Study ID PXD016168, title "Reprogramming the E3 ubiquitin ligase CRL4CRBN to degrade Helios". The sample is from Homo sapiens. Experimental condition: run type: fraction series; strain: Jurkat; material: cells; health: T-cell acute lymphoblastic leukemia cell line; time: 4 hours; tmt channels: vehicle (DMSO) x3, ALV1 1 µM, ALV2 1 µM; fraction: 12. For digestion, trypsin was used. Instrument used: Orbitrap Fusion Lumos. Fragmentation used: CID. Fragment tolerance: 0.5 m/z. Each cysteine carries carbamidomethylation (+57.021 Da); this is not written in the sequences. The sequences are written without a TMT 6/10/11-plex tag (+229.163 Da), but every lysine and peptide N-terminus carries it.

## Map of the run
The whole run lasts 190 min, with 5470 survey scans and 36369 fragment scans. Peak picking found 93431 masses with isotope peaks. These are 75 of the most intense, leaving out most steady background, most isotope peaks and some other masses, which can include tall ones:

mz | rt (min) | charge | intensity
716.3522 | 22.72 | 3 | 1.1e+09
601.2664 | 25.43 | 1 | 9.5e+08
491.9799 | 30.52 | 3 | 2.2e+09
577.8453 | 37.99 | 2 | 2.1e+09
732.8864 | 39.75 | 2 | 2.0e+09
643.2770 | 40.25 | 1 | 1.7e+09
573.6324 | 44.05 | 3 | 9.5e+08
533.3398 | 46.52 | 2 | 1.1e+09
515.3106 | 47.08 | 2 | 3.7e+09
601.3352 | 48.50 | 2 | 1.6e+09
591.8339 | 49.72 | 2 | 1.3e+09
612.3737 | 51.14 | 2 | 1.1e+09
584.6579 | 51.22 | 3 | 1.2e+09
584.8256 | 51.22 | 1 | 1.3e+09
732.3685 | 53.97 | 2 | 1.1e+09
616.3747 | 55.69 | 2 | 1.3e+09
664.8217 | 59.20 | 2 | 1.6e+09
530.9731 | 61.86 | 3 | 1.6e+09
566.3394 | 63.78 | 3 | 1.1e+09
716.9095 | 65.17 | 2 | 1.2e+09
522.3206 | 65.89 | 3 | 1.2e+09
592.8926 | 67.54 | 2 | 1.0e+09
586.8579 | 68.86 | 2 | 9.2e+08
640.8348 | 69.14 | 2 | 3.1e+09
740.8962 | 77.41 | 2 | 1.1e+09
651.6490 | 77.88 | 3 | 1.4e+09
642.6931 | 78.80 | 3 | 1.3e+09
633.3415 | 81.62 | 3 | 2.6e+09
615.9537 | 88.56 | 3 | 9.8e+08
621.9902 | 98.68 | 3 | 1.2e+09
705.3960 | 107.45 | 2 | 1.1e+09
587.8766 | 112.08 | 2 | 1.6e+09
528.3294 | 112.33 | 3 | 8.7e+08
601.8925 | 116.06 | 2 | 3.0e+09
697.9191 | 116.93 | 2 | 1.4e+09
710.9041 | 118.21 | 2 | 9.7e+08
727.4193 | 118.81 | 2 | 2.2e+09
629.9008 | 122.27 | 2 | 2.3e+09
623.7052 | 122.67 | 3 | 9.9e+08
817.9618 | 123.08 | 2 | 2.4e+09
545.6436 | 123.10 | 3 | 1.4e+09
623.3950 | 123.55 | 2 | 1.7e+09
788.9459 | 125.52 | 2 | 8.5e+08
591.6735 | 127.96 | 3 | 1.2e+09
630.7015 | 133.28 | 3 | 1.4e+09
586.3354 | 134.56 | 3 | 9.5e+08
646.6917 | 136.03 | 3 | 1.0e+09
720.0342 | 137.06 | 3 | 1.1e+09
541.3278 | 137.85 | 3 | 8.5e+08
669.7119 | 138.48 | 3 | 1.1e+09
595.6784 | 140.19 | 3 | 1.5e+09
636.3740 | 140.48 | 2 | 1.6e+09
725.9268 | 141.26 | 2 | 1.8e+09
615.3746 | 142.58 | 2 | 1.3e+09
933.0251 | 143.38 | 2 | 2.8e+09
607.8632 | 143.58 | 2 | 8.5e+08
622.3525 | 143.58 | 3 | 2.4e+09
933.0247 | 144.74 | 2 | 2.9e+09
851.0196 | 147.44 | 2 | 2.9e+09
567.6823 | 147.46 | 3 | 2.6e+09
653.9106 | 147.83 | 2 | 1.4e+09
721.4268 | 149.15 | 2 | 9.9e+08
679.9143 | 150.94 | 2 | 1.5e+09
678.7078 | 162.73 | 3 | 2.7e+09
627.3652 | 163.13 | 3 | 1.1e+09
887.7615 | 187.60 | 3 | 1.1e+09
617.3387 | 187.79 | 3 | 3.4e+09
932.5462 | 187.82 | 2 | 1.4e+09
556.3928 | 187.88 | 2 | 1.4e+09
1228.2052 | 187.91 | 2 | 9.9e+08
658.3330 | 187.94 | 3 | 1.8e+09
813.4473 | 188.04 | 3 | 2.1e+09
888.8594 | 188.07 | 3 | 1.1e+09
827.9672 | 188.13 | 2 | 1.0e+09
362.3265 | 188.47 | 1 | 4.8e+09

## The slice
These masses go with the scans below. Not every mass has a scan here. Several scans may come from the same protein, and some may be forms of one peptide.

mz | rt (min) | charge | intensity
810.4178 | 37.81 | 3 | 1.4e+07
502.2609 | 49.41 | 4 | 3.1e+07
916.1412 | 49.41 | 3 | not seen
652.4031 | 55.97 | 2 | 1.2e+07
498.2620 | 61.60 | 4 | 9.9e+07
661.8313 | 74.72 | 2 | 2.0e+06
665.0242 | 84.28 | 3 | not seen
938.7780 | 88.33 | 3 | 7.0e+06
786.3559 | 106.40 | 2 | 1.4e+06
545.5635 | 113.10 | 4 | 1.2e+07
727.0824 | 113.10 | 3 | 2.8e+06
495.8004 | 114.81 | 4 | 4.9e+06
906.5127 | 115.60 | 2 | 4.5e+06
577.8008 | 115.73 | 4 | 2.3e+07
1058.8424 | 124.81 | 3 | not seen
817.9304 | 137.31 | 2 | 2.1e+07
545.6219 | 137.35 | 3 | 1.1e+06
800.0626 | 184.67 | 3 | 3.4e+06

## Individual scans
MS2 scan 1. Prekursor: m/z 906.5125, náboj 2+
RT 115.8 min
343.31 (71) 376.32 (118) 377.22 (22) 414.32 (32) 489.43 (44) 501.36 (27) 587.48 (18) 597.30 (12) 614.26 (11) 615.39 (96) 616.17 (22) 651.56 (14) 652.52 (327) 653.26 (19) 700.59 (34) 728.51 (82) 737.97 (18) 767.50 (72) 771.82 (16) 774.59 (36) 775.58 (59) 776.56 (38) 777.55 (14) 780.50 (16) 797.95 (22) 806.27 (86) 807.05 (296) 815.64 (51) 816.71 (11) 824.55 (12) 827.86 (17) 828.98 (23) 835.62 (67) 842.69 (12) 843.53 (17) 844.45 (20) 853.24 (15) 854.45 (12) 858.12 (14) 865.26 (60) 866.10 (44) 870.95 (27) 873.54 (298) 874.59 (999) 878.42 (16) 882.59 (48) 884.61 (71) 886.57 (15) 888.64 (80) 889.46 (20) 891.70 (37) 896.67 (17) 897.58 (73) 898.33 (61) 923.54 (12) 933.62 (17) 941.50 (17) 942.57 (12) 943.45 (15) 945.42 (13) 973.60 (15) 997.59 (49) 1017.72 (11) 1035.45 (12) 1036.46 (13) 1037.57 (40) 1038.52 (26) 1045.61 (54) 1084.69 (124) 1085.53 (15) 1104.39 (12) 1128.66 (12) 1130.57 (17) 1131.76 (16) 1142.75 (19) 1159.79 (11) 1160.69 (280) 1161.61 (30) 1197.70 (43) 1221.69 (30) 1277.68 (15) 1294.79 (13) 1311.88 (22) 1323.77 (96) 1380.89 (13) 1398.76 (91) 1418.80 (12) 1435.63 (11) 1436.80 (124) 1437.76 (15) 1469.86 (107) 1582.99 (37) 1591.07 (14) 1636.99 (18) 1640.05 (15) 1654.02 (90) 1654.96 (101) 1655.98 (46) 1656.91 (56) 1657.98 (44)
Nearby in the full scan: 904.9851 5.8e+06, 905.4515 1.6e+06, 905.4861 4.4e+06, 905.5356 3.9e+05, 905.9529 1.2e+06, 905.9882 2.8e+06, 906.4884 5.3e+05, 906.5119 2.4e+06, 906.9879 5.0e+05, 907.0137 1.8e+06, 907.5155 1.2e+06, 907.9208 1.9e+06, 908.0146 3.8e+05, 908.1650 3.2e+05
Top candidate: LASNLSTEDYIK [0.99]
From: THO complex subunit 2 (THOC2, Q8NI27)
Labelled peaks: 376.32 -> y1, 489.43 -> y2, 652.52 -> y3, 767.50 -> y4, 997.59 -> y6, 1084.69 -> y7, 1197.70 -> y8, 1311.88 -> y9, 1398.76 -> y10, 1469.86 -> y11, 343.31 -> b1, 414.32 -> b2, 501.36 -> b3, 615.39 -> b4, 728.51 -> b5, 815.64 -> b6, 1045.61 -> b8, 1160.69 -> b9, 1323.77 -> b10, 1436.80 -> b11, 700.59 -> a5, 888.64 -> a7, 897.58 -> prec-H2O^2, 377.22 -> y1 13C, 816.71 -> b6 13C, 1085.53 -> y7 13C, 1161.61 -> b9 13C, 1437.76 -> b11 13C

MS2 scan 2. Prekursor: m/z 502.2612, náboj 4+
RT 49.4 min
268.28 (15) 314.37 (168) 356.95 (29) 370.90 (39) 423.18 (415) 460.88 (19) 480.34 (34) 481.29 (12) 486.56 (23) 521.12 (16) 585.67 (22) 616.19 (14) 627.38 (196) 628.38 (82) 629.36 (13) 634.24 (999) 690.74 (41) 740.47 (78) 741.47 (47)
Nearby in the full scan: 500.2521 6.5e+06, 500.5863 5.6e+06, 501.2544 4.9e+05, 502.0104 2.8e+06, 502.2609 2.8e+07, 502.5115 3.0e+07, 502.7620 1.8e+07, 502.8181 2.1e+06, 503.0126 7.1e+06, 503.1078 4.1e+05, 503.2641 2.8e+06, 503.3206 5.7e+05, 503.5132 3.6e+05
Top candidate: SYM[+15.9949]IPENEFHHK [0.90]
From: THO complex subunit 2 (THOC2, Q8NI27)
Labelled peaks: 585.67 -> y7^2, 634.24 -> y8^2, 423.18 -> y8^3, 690.74 -> y9^2, 480.34 -> b2, 627.38 -> b3, 314.37 -> b3^2, 740.47 -> b4, 370.90 -> b4^2, 481.29 -> b2 13C, 628.38 -> b3 13C, 741.47 -> b4 13C

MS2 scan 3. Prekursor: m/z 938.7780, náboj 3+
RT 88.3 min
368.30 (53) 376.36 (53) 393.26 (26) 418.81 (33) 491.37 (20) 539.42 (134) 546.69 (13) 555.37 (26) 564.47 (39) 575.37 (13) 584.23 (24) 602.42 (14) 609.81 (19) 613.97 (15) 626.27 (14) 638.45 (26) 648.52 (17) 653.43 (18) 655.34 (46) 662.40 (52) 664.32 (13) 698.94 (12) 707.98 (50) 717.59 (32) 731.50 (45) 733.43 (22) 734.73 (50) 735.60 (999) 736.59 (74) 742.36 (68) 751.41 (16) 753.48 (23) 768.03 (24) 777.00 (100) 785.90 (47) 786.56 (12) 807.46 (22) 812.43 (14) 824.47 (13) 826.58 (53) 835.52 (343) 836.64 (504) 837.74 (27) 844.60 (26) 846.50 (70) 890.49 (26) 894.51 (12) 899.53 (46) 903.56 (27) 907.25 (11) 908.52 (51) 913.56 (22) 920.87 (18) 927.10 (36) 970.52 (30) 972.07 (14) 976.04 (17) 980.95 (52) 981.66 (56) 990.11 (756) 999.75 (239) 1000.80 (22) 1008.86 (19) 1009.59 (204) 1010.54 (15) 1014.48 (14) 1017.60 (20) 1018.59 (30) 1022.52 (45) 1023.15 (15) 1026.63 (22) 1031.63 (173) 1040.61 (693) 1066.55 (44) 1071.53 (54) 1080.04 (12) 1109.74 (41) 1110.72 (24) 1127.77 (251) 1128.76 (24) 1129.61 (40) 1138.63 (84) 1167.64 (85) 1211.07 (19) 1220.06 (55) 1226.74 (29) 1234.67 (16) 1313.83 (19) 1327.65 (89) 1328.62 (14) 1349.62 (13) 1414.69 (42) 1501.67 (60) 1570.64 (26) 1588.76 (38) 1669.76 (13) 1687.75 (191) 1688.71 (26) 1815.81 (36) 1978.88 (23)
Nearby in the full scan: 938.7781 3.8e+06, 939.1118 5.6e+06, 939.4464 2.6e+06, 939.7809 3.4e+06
Top candidate: ENEEDYGTCSSSVQYTPVYK [0.99]
From: DENN domain-containing protein 1B (DENND1B, Q6P3S1)
Labelled peaks: 376.36 -> y1, 539.42 -> y2, 638.45 -> y3, 735.60 -> y4, 836.64 -> y5, 999.75 -> y6, 1127.77 -> y7, 564.47 -> y7^2, 1226.74 -> y8, 903.56 -> y14^2, 602.42 -> b3, 731.50 -> b4, 846.50 -> b5, 1009.59 -> b6, 1066.55 -> b7, 1167.64 -> b8, 1327.65 -> b9, 1414.69 -> b10, 707.98 -> b10^2, 1501.67 -> b11, 1588.76 -> b12, 1687.75 -> b13, 844.60 -> b13^2, 1815.81 -> b14, 908.52 -> b14^2, 1978.88 -> b15, 990.11 -> b15^2, 1040.61 -> b16^2, 1138.63 -> b18^2, 717.59 -> y4-H2O, 1109.74 -> y7-H2O, 785.90 -> b12-H2O^2, 835.52 -> b13-H2O^2, 899.53 -> b14-H2O^2, 1031.63 -> b16-H2O^2, 1129.61 -> b18-H2O^2, 736.59 -> y4 13C, 837.74 -> y5 13C, 1000.80 -> y6 13C, 1010.54 -> b6 13C, 1128.76 -> y7 13C, 1328.62 -> b9 13C, 1688.71 -> b13 13C

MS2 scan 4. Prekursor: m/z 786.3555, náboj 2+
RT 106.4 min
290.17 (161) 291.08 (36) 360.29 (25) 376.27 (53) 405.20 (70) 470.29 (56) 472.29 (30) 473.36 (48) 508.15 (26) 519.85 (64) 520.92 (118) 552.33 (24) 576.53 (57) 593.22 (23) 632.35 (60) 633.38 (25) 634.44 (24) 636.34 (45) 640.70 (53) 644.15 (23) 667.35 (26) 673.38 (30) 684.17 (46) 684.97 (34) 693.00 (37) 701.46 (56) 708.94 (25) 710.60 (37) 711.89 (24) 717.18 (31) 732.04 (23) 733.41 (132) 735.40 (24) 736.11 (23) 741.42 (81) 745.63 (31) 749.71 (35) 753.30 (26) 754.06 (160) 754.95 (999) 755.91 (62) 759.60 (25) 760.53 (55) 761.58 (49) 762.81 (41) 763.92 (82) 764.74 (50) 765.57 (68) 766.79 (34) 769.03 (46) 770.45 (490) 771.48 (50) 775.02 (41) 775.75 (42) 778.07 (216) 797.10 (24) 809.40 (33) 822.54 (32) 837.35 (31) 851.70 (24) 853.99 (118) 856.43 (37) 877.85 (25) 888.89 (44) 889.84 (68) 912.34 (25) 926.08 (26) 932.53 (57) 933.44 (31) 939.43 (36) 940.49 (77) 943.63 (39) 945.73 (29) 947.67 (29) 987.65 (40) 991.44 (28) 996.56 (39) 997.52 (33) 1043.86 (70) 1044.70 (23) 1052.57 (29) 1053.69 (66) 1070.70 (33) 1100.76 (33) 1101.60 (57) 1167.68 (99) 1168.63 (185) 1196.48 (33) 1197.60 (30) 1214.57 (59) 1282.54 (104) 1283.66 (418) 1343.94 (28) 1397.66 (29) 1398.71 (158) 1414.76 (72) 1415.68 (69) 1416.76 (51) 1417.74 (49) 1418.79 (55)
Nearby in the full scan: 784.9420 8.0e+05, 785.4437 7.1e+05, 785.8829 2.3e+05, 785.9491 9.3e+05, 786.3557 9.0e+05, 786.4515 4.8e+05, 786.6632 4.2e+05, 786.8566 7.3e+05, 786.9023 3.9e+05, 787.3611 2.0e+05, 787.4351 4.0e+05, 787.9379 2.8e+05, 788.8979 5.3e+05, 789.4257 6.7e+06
Top candidate: ELCCFLDDDR [0.90]
From: Coiled-coil domain-containing protein 85C (CCDC85C, A6NKD9)
Labelled peaks: 290.17 -> y2, 405.20 -> y3, 940.49 -> y7, 472.29 -> b2, 632.35 -> b3, 939.43 -> b5, 1052.57 -> b6, 1167.68 -> b7, 1282.54 -> b8, 1397.66 -> b9, 1196.48 -> y9-NH3, 1197.60 -> y9-NH3 13C

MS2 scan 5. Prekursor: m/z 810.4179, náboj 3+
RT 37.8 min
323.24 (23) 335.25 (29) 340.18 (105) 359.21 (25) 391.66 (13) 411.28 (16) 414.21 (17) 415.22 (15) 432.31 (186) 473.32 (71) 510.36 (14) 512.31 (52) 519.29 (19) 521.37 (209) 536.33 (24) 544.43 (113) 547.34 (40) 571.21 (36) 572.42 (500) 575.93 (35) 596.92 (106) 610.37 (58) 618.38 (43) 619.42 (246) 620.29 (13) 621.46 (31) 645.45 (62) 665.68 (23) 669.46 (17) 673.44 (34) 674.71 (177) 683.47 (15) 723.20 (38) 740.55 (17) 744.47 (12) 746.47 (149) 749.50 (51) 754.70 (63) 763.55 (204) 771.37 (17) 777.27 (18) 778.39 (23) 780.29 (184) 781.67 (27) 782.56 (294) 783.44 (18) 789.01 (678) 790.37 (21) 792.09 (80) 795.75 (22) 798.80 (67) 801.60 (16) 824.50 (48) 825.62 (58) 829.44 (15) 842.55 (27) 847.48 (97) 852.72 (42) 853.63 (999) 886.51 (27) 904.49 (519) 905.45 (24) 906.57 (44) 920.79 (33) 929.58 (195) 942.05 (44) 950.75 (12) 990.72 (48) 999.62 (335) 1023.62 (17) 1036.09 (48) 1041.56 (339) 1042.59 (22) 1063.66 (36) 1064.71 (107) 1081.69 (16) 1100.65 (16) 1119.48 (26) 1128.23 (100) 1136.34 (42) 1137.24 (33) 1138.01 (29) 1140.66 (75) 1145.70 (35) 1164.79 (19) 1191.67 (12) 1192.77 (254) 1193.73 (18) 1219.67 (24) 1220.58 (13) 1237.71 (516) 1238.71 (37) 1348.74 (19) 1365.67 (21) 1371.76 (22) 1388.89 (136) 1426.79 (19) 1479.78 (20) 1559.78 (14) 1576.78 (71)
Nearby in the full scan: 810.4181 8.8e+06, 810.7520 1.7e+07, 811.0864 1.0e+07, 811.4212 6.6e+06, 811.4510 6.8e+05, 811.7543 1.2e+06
Top candidate: EGGVPLAPNQPVHGTQADQER [0.99]
From: Autophagy-related protein 13 (ATG13, O75143)
Labelled peaks: 432.31 -> y3, 547.34 -> y4, 618.38 -> y5, 746.47 -> y6, 847.48 -> y7, 904.49 -> y8, 1041.56 -> y9, 521.37 -> y9^2, 1140.66 -> y10, 1237.71 -> y11, 619.42 -> y11^2, 1365.67 -> y12, 1479.78 -> y13, 1576.78 -> y14, 789.01 -> y14^2, 824.50 -> y15^2, 929.58 -> y17^2, 1036.09 -> y20^2, 359.21 -> b1, 473.32 -> b3, 572.42 -> b4, 669.46 -> b5, 782.56 -> b6, 853.63 -> b7, 1064.71 -> b9, 1192.77 -> b10, 596.92 -> b10^2, 645.45 -> b11^2, 1388.89 -> b12, 763.55 -> b13^2, 792.09 -> b14^2, 842.55 -> b15^2, 906.57 -> b16^2, 942.05 -> b17^2, 999.62 -> b18^2, 1063.66 -> b19^2, 1128.23 -> b20^2, 886.51 -> y8-H2O, 1219.67 -> y11-H2O, 674.71 -> y12-H2O^2, 544.43 -> a4, 825.62 -> a7, 780.29 -> y14-H2O^2 or y14-NH3^2, 783.44 -> b6 13C, 905.45 -> y8 13C, 1042.59 -> y9 13C, 1193.73 -> b10 13C, 1220.58 -> y11-H2O 13C, 1238.71 -> y11 13C

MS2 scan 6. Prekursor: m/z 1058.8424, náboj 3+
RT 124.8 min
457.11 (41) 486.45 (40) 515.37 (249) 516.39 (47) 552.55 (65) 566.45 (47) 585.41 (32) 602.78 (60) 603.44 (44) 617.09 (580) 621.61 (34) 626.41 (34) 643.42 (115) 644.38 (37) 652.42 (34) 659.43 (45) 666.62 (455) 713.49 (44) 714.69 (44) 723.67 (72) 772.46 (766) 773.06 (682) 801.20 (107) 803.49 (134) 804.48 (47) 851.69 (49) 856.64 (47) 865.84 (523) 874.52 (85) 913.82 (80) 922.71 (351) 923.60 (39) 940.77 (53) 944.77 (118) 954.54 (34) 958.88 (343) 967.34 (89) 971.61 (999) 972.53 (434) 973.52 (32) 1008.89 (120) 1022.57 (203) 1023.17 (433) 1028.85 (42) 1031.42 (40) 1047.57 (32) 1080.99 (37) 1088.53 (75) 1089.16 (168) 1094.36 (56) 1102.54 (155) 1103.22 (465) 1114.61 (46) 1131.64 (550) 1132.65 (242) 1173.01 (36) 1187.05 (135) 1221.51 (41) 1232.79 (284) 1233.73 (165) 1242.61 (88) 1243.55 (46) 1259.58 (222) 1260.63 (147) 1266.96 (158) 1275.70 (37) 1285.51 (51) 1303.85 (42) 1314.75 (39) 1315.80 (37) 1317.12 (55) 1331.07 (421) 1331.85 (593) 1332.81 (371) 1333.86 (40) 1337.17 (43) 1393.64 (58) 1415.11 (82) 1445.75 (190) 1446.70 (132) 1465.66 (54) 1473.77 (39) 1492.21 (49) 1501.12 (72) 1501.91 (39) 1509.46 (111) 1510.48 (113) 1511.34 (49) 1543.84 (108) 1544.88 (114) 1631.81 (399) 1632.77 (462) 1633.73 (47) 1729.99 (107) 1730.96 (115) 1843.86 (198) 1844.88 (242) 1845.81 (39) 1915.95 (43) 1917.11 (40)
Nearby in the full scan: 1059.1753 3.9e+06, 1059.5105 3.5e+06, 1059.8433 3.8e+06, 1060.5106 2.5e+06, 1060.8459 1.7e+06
Top candidate: CLRPALYEVPDGEWQCPACQPATAR [0.99]
From: Tyrosine-protein kinase BAZ1B (BAZ1B, Q9UIG0)
Labelled peaks: 515.37 -> y5, 643.42 -> y6, 803.49 -> y7, 874.52 -> y8, 971.61 -> y9, 1131.64 -> y10, 566.45 -> y10^2, 1259.58 -> y11, 1445.75 -> y12, 723.67 -> y12^2, 1631.81 -> y14, 1843.86 -> y16, 922.71 -> y16^2, 659.43 -> b3, 940.77 -> b6, 552.55 -> b7^2, 1232.79 -> b8, 617.09 -> b8^2, 1331.85 -> b9, 666.62 -> b9^2, 1543.84 -> b11, 772.46 -> b11^2, 801.20 -> b12^2, 1729.99 -> b13, 865.84 -> b13^2, 1915.95 -> b14, 958.88 -> b14^2, 1022.57 -> b15^2, 1102.54 -> b16^2, 1187.05 -> b18^2, 1266.96 -> b19^2, 1331.07 -> b20^2, 1415.11 -> b22^2, 626.41 -> y6-NH3, 954.54 -> y9-NH3, 1114.61 -> y10-NH3, 1242.61 -> y11-NH3, 1314.75 -> b9-NH3, 1303.85 -> a9, 516.39 -> y5 13C, 644.38 -> y6 13C, 804.48 -> y7 13C, 972.53 -> y9 13C, 1132.65 -> y10 13C, 1233.73 -> b8 13C, 1243.55 -> y11-NH3 13C, 1260.63 -> y11 13C, 1315.80 -> b9-NH3 13C, 1332.81 -> b9 13C, 1446.70 -> y12 13C, 1544.88 -> b11 13C, 1632.77 -> y14 13C, 1730.96 -> b13 13C, 1844.88 -> y16 13C, 1917.11 -> b14 13C

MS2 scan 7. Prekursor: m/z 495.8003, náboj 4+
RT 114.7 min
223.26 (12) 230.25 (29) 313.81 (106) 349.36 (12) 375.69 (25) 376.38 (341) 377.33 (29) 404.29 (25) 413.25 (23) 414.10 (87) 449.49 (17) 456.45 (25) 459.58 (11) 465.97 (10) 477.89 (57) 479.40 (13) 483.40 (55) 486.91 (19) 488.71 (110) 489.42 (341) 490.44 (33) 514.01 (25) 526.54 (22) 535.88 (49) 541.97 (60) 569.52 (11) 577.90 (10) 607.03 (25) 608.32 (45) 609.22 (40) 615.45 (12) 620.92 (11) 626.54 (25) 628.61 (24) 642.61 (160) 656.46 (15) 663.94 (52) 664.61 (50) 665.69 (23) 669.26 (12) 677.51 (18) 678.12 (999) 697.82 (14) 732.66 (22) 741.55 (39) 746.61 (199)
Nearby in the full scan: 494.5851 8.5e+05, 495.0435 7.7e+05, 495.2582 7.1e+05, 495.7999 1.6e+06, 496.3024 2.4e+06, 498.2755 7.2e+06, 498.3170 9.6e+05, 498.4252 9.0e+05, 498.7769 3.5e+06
Top candidate: IIIGDREWAAHIK [0.99]
From: tRNA dimethylallyltransferase (TRIT1, Q9H3H1)
Labelled peaks: 376.38 -> y1, 489.42 -> y2, 477.89 -> y6^2, 414.10 -> y8^3, 456.45 -> b2, 741.55 -> b5, 514.01 -> b7^2, 607.03 -> b8^2, 642.61 -> b9^2, 746.61 -> b11^2, 313.81 -> y3^2 or b4^2, 678.12 -> y9^2 or b10^2, 377.33 -> y1 13C, 490.44 -> y2 13C

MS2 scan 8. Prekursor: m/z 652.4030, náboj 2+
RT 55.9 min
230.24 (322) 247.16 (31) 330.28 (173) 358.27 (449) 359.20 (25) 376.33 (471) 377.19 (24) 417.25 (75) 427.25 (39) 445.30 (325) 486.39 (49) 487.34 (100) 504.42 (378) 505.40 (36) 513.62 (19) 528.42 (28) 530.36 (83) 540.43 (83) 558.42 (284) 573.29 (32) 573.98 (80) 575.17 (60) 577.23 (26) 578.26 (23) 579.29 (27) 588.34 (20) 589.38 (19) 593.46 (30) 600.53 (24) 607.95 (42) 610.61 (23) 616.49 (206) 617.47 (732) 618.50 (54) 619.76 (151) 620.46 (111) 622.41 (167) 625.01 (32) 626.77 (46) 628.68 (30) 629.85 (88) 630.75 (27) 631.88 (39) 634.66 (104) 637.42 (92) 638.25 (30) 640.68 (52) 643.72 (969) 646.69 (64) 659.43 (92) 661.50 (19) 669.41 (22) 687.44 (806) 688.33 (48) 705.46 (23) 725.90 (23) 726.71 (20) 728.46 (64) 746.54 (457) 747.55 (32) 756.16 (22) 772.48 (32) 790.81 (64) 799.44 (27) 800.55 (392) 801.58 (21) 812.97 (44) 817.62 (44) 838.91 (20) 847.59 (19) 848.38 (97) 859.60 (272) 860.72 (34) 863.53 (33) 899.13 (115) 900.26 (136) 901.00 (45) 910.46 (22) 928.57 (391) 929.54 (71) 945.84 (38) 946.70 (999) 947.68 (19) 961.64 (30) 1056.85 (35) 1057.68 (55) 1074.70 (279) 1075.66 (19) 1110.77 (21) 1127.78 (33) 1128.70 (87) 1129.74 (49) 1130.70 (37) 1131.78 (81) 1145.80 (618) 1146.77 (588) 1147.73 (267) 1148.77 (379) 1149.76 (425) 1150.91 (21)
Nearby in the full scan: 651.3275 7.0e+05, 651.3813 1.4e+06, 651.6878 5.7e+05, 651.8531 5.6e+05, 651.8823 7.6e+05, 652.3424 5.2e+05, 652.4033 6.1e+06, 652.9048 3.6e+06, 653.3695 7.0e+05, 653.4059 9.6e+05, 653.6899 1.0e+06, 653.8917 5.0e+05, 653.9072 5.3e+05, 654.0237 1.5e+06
Top candidate: QSLELQK [0.99]
From: Tyrosine-protein kinase BAZ1B (BAZ1B, Q9UIG0)
Labelled peaks: 376.33 -> y1, 504.42 -> y2, 617.47 -> y3, 746.54 -> y4, 859.60 -> y5, 946.70 -> y6, 358.27 -> b1, 445.30 -> b2, 558.42 -> b3, 687.44 -> b4, 800.55 -> b5, 928.57 -> b6, 486.39 -> y2-H2O, 487.34 -> y2-NH3, 600.53 -> y3-NH3, 728.46 -> y4-H2O, 427.25 -> b2-H2O, 540.43 -> b3-H2O, 669.41 -> b4-H2O, 330.28 -> a1, 417.25 -> a2, 530.36 -> a3, 659.43 -> a4, 772.48 -> a5, 643.72 -> prec-H2O^2, 359.20 -> b1 13C, 377.19 -> y1 13C, 505.40 -> y2 13C, 618.50 -> y3 13C, 688.33 -> b4 13C, 747.55 -> y4 13C, 801.58 -> b5 13C, 860.72 -> y5 13C, 947.68 -> y6 13C

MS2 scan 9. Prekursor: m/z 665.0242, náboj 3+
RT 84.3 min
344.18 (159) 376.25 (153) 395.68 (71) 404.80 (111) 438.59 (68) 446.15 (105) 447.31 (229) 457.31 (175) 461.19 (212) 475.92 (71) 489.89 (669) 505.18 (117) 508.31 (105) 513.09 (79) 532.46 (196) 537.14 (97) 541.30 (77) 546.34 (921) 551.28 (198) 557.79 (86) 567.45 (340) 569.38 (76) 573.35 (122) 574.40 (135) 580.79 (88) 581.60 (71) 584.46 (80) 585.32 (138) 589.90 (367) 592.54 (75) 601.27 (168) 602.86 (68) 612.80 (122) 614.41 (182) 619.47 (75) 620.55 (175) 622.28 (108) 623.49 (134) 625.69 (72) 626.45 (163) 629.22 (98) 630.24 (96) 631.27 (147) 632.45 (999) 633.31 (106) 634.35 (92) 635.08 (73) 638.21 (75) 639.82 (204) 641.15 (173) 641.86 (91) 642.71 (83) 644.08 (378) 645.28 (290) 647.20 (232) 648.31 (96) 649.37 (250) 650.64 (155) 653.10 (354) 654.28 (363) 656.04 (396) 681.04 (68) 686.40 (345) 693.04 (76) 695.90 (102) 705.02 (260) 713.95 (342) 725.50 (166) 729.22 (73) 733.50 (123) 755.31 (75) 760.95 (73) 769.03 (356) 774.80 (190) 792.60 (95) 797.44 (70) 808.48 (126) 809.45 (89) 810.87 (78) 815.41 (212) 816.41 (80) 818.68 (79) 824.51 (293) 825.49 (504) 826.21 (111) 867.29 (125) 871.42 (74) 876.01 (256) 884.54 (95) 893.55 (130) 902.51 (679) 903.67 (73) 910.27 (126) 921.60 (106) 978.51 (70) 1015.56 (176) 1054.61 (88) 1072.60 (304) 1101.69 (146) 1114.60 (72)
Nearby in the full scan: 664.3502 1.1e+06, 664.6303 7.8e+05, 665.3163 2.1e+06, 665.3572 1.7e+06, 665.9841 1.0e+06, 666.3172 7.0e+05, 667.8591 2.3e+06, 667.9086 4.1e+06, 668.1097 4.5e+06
Top candidate: HSLPSGLGLSETQITSH [0.99]
From: Arfaptin-1 (ARFIP1, P53367)
Labelled peaks: 344.18 -> y3, 457.31 -> y4, 585.32 -> y5, 686.40 -> y6, 815.41 -> y7, 902.51 -> y8, 1015.56 -> y9, 508.31 -> y9^2, 1072.60 -> y10, 713.95 -> y14^2, 567.45 -> b3, 376.25 -> b5^2, 808.48 -> b6, 404.80 -> b6^2, 921.60 -> b7, 978.51 -> b8, 489.89 -> b8^2, 546.34 -> b9^2, 589.90 -> b10^2, 654.28 -> b11^2, 769.03 -> b13^2, 825.49 -> b14^2, 876.01 -> b15^2, 797.44 -> y7-H2O, 733.50 -> b5-H2O, 705.02 -> b12^2 or y14-H2O^2, 816.41 -> y7 13C

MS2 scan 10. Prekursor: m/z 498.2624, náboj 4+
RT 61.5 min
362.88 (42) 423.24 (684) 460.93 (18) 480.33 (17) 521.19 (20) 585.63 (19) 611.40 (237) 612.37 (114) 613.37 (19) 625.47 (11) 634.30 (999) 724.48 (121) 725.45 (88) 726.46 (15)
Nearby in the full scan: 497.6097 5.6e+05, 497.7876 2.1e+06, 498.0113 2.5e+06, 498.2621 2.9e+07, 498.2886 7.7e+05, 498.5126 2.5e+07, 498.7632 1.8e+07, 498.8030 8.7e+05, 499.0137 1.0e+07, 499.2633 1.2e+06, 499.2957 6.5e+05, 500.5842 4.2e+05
Against scan 2, this peptide measures about 16.00 Da lighter. Recurring here: that scan's y8^2 and y8^3. Shifted by that mass, divided by the ion's charge: scan 2's b3 to 611.40, b4 to 724.48, b4^2 to 362.88.
Top candidate: SYMIPENEFHHK [0.90]
From: THO complex subunit 2 (THOC2, Q8NI27)
Labelled peaks: 521.19 -> y6^2, 634.30 -> y8^2, 423.24 -> y8^3, 611.40 -> b3, 724.48 -> b4, 362.88 -> b4^2, 612.37 -> b3 13C

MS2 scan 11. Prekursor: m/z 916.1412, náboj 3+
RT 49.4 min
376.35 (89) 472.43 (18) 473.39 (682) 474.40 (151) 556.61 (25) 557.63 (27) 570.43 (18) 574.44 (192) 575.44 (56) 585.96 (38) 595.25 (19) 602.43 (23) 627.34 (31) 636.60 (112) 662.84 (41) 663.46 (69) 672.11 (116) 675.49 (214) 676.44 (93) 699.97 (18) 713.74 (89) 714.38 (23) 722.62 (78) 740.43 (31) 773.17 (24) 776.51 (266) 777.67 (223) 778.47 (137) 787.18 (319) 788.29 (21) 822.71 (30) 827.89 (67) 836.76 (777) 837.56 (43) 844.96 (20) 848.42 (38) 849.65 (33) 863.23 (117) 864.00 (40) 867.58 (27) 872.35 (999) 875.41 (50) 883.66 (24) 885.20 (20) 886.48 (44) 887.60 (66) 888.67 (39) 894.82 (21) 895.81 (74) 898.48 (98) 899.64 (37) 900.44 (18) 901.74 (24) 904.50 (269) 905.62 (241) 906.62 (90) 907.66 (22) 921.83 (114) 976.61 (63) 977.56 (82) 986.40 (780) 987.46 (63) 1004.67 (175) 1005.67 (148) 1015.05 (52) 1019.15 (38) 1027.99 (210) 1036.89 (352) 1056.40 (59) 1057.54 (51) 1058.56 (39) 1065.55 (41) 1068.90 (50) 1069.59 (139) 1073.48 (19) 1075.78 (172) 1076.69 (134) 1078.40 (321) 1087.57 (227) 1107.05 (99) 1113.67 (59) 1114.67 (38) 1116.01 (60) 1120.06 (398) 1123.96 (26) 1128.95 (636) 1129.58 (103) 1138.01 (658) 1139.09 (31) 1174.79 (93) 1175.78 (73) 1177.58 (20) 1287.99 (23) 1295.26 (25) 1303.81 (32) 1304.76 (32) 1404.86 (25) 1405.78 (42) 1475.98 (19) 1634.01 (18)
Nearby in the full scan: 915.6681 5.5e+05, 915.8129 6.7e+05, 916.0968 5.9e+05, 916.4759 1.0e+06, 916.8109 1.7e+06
Top candidate: NASMNTQHGTATEVAVETTTPK [0.99]
From: Tyrosine-protein kinase BAZ1B (BAZ1B, Q9UIG0)
Labelled peaks: 376.35 -> y1, 473.39 -> y2, 574.44 -> y3, 675.49 -> y4, 776.51 -> y5, 1004.67 -> y7, 1075.78 -> y8, 1174.79 -> y9, 1303.81 -> y10, 1404.86 -> y11, 1634.01 -> y14, 848.42 -> b6, 976.61 -> b7, 1113.67 -> b8, 585.96 -> b9^2, 636.60 -> b10^2, 672.11 -> b11^2, 722.62 -> b12^2, 787.18 -> b13^2, 836.76 -> b14^2, 872.35 -> b15^2, 921.83 -> b16^2, 986.40 -> b17^2, 1036.89 -> b18^2, 1138.01 -> b20^2, 887.60 -> y6-H2O, 863.23 -> b15-H2O^2, 1027.99 -> b18-NH3^2 or b18-H2O^2, 474.40 -> y2 13C, 575.44 -> y3 13C, 676.44 -> y4 13C, 888.67 -> y6-H2O 13C, 1076.69 -> y8 13C, 1114.67 -> b8 13C, 1175.78 -> y9 13C, 1304.76 -> y10 13C

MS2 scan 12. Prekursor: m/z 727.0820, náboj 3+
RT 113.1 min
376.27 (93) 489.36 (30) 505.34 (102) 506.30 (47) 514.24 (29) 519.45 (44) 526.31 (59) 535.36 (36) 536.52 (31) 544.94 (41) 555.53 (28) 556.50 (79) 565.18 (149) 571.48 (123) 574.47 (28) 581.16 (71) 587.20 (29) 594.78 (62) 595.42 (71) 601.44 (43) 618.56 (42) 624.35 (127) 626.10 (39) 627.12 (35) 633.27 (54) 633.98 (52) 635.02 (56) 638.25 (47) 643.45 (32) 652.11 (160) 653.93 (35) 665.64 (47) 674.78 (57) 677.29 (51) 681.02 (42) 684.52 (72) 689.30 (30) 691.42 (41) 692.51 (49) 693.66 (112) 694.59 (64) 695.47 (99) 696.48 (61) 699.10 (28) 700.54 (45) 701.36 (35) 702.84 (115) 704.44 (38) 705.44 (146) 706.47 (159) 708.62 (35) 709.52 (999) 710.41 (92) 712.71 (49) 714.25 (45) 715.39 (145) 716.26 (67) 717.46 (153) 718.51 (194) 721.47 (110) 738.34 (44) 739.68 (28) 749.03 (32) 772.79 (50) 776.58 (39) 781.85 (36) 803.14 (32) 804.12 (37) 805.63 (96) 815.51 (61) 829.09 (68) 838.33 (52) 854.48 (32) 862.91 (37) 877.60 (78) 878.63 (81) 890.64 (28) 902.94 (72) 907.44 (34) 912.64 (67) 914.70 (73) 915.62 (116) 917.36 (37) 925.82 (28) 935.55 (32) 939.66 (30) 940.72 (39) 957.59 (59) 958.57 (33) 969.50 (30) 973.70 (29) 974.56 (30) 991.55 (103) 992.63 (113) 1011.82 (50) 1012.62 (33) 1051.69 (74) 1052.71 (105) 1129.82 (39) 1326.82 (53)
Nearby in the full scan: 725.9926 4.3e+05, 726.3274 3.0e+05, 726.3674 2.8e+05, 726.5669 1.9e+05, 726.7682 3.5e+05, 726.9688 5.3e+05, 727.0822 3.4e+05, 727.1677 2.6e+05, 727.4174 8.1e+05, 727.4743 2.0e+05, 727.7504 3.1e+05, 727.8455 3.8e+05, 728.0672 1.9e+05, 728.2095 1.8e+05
Top candidate: LVLEMVHHNTASLEK [0.99]
From: Tyrosine-protein kinase BAZ1B (BAZ1B, Q9UIG0)
Labelled peaks: 376.27 -> y1, 505.34 -> y2, 705.44 -> y4, 776.58 -> y5, 877.60 -> y6, 991.55 -> y7, 565.18 -> y8^2, 684.52 -> b4, 815.51 -> b5, 1051.69 -> b7, 526.31 -> b7^2, 652.11 -> b9^2, 702.84 -> b10^2, 624.35 -> y9-H2O^2, 693.66 -> b10-H2O^2, 721.47 -> prec-H2O^3

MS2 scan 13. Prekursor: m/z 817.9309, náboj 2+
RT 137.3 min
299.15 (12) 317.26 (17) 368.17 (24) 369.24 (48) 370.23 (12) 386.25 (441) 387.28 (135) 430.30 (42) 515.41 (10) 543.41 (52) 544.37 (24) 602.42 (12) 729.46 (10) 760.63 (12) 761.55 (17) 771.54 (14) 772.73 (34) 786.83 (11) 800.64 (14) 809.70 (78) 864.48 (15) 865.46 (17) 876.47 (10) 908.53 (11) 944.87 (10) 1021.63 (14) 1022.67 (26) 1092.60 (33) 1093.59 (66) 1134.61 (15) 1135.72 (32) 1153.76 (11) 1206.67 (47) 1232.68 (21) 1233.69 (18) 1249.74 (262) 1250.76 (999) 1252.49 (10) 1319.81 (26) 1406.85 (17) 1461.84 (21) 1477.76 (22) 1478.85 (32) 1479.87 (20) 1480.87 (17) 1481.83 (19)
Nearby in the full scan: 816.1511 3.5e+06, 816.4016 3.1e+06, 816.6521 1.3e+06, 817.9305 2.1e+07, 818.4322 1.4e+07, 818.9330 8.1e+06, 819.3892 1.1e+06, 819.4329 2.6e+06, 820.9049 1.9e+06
Top candidate: SLIGCFNLDPNR [0.99]
From: THO complex subunit 2 (THOC2, Q8NI27)
Labelled peaks: 386.25 -> y3, 1092.60 -> y9, 317.26 -> b1, 430.30 -> b2, 543.41 -> b3, 1134.61 -> b8, 1249.74 -> b9, 368.17 -> y3-H2O, 369.24 -> y3-NH3, 1232.68 -> b9-NH3, 515.41 -> a3, 370.23 -> y3-NH3 13C, 387.28 -> y3 13C, 544.37 -> b3 13C, 1233.69 -> b9-NH3 13C

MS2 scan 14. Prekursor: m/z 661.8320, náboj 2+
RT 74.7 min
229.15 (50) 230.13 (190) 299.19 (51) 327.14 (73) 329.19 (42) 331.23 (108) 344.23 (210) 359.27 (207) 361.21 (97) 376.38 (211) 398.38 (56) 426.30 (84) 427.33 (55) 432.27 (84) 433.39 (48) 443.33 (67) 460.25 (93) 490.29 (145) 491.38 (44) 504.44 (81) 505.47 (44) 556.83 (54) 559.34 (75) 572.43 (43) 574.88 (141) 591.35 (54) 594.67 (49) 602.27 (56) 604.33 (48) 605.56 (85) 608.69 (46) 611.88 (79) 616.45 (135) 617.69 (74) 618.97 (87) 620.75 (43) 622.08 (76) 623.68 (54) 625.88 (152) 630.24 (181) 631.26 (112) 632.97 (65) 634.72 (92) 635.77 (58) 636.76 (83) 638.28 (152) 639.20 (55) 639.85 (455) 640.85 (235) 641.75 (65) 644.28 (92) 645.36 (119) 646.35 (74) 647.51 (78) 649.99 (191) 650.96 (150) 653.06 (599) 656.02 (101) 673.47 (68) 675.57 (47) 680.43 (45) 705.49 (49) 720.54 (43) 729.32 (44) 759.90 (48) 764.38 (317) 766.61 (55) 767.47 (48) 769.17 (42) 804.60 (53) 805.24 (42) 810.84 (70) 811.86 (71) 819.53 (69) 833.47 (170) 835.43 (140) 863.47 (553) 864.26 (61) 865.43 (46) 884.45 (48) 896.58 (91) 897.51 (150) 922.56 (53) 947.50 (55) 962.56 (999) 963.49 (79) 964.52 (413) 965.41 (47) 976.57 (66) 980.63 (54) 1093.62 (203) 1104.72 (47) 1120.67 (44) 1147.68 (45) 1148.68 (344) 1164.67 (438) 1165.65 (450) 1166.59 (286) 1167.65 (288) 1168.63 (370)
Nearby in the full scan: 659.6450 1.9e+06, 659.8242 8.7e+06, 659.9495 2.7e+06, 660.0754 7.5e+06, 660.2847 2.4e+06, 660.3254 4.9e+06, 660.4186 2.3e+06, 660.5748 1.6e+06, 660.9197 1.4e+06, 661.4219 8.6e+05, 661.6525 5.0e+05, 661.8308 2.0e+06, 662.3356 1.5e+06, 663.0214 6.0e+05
Top candidate: EMCNVVWR [0.99]
From: Coiled-coil domain-containing protein 85C (CCDC85C, A6NKD9)
Labelled peaks: 361.21 -> y2, 460.25 -> y3, 559.34 -> y4, 673.47 -> y5, 833.47 -> y6, 964.52 -> y7, 359.27 -> b1, 490.29 -> b2, 764.38 -> b4, 863.47 -> b5, 962.56 -> b6, 1148.68 -> b7, 344.23 -> y2-NH3, 443.33 -> y3-NH3, 947.50 -> y7-NH3, 331.23 -> a1, 835.43 -> a5, 653.06 -> prec-H2O^2, 491.38 -> b2 13C, 963.49 -> b6 13C, 965.41 -> y7 13C

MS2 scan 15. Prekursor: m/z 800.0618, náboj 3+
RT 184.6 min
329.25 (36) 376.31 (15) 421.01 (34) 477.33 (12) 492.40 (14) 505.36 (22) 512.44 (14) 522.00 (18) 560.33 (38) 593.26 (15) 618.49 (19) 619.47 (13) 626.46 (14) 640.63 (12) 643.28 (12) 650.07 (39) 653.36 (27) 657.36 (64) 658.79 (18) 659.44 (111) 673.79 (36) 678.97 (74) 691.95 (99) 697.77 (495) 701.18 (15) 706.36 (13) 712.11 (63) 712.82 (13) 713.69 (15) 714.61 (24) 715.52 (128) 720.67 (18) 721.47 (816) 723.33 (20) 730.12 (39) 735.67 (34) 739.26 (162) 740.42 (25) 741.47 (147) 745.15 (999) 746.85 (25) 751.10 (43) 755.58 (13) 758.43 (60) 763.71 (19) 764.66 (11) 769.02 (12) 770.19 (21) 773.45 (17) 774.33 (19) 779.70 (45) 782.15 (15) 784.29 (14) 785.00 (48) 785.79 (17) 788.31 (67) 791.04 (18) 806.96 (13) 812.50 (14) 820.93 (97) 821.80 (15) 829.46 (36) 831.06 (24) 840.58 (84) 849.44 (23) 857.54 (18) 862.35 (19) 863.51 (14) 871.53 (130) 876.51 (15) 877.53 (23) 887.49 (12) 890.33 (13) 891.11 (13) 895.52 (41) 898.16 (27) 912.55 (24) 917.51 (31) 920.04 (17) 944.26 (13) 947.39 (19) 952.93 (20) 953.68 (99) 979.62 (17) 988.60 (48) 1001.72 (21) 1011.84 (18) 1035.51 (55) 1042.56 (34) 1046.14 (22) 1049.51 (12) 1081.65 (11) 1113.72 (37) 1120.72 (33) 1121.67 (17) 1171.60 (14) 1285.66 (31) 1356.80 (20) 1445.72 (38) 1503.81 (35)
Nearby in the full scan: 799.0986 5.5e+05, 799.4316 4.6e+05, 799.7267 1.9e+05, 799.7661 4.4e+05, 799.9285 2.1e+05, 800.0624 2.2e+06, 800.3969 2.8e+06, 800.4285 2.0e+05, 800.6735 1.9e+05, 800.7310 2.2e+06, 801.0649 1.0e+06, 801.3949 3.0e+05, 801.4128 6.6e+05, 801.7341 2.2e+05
Top candidate: VPSIDVLCNEFHTPHDAAF [0.99]
From: THO complex subunit 2 (THOC2, Q8NI27)
Labelled peaks: 560.33 -> y5, 657.36 -> y6, 758.43 -> y7, 895.52 -> y8, 1042.56 -> y9, 1285.66 -> y11, 1445.72 -> y12, 829.46 -> y14^2, 1035.51 -> y18^2, 741.47 -> b5, 840.58 -> b6, 953.68 -> b7, 1113.72 -> b8, 678.97 -> b10^2, 1503.81 -> b11, 871.53 -> b13^2, 988.60 -> b15^2, 659.44 -> b15^3, 1046.14 -> b16^2, 697.77 -> b16^3, 721.47 -> b17^3, 745.15 -> b18^3, 877.53 -> y8-H2O, 691.95 -> b16-H2O^3, 739.26 -> b18-H2O^3

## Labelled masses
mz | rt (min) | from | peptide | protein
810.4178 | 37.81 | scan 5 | EGGVPLAPNQPVHGTQADQER | ATG13
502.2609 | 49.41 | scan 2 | SYM[+15.9949]IPENEFHHK | THOC2
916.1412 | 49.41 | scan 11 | NASMNTQHGTATEVAVETTTPK | BAZ1B
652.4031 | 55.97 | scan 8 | QSLELQK | BAZ1B
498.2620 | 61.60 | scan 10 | SYMIPENEFHHK | THOC2
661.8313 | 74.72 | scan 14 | EMCNVVWR | CCDC85C
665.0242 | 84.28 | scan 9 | HSLPSGLGLSETQITSH | ARFIP1
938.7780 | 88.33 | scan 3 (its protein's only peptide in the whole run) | ENEEDYGTCSSSVQYTPVYK | DENND1B (rests on one peptide)
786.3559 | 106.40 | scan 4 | ELCCFLDDDR | CCDC85C
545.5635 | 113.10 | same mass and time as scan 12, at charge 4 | LVLEMVHHNTASLEK | BAZ1B
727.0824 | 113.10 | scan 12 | LVLEMVHHNTASLEK | BAZ1B
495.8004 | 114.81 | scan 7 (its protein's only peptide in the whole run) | IIIGDREWAAHIK | TRIT1 (rests on one peptide)
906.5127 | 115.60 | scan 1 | LASNLSTEDYIK | THOC2
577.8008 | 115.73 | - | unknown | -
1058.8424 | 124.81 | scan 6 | CLRPALYEVPDGEWQCPACQPATAR | BAZ1B
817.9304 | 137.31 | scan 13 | SLIGCFNLDPNR | THOC2
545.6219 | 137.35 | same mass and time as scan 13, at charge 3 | SLIGCFNLDPNR | THOC2
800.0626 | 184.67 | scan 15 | VPSIDVLCNEFHTPHDAAF | THOC2

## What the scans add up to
- Scans 1, 2, 10, 13 and 15: 4 peptides of THO complex subunit 2 (THOC2, Q8NI27). These scans cover residues 198-209, 784-795, 797-815 and 1178-1189 of its 1593 residues.
- Scans 4 and 14: 2 peptides of Coiled-coil domain-containing protein 85C (CCDC85C, A6NKD9). These scans cover residues 86-95 and 387-394 of its 419 residues.
- Scans 6, 8, 11 and 12: 4 peptides of Tyrosine-protein kinase BAZ1B (BAZ1B, Q9UIG0). These scans cover residues 87-101, 964-985, 1213-1237 and 1341-1347 of its 1483 residues.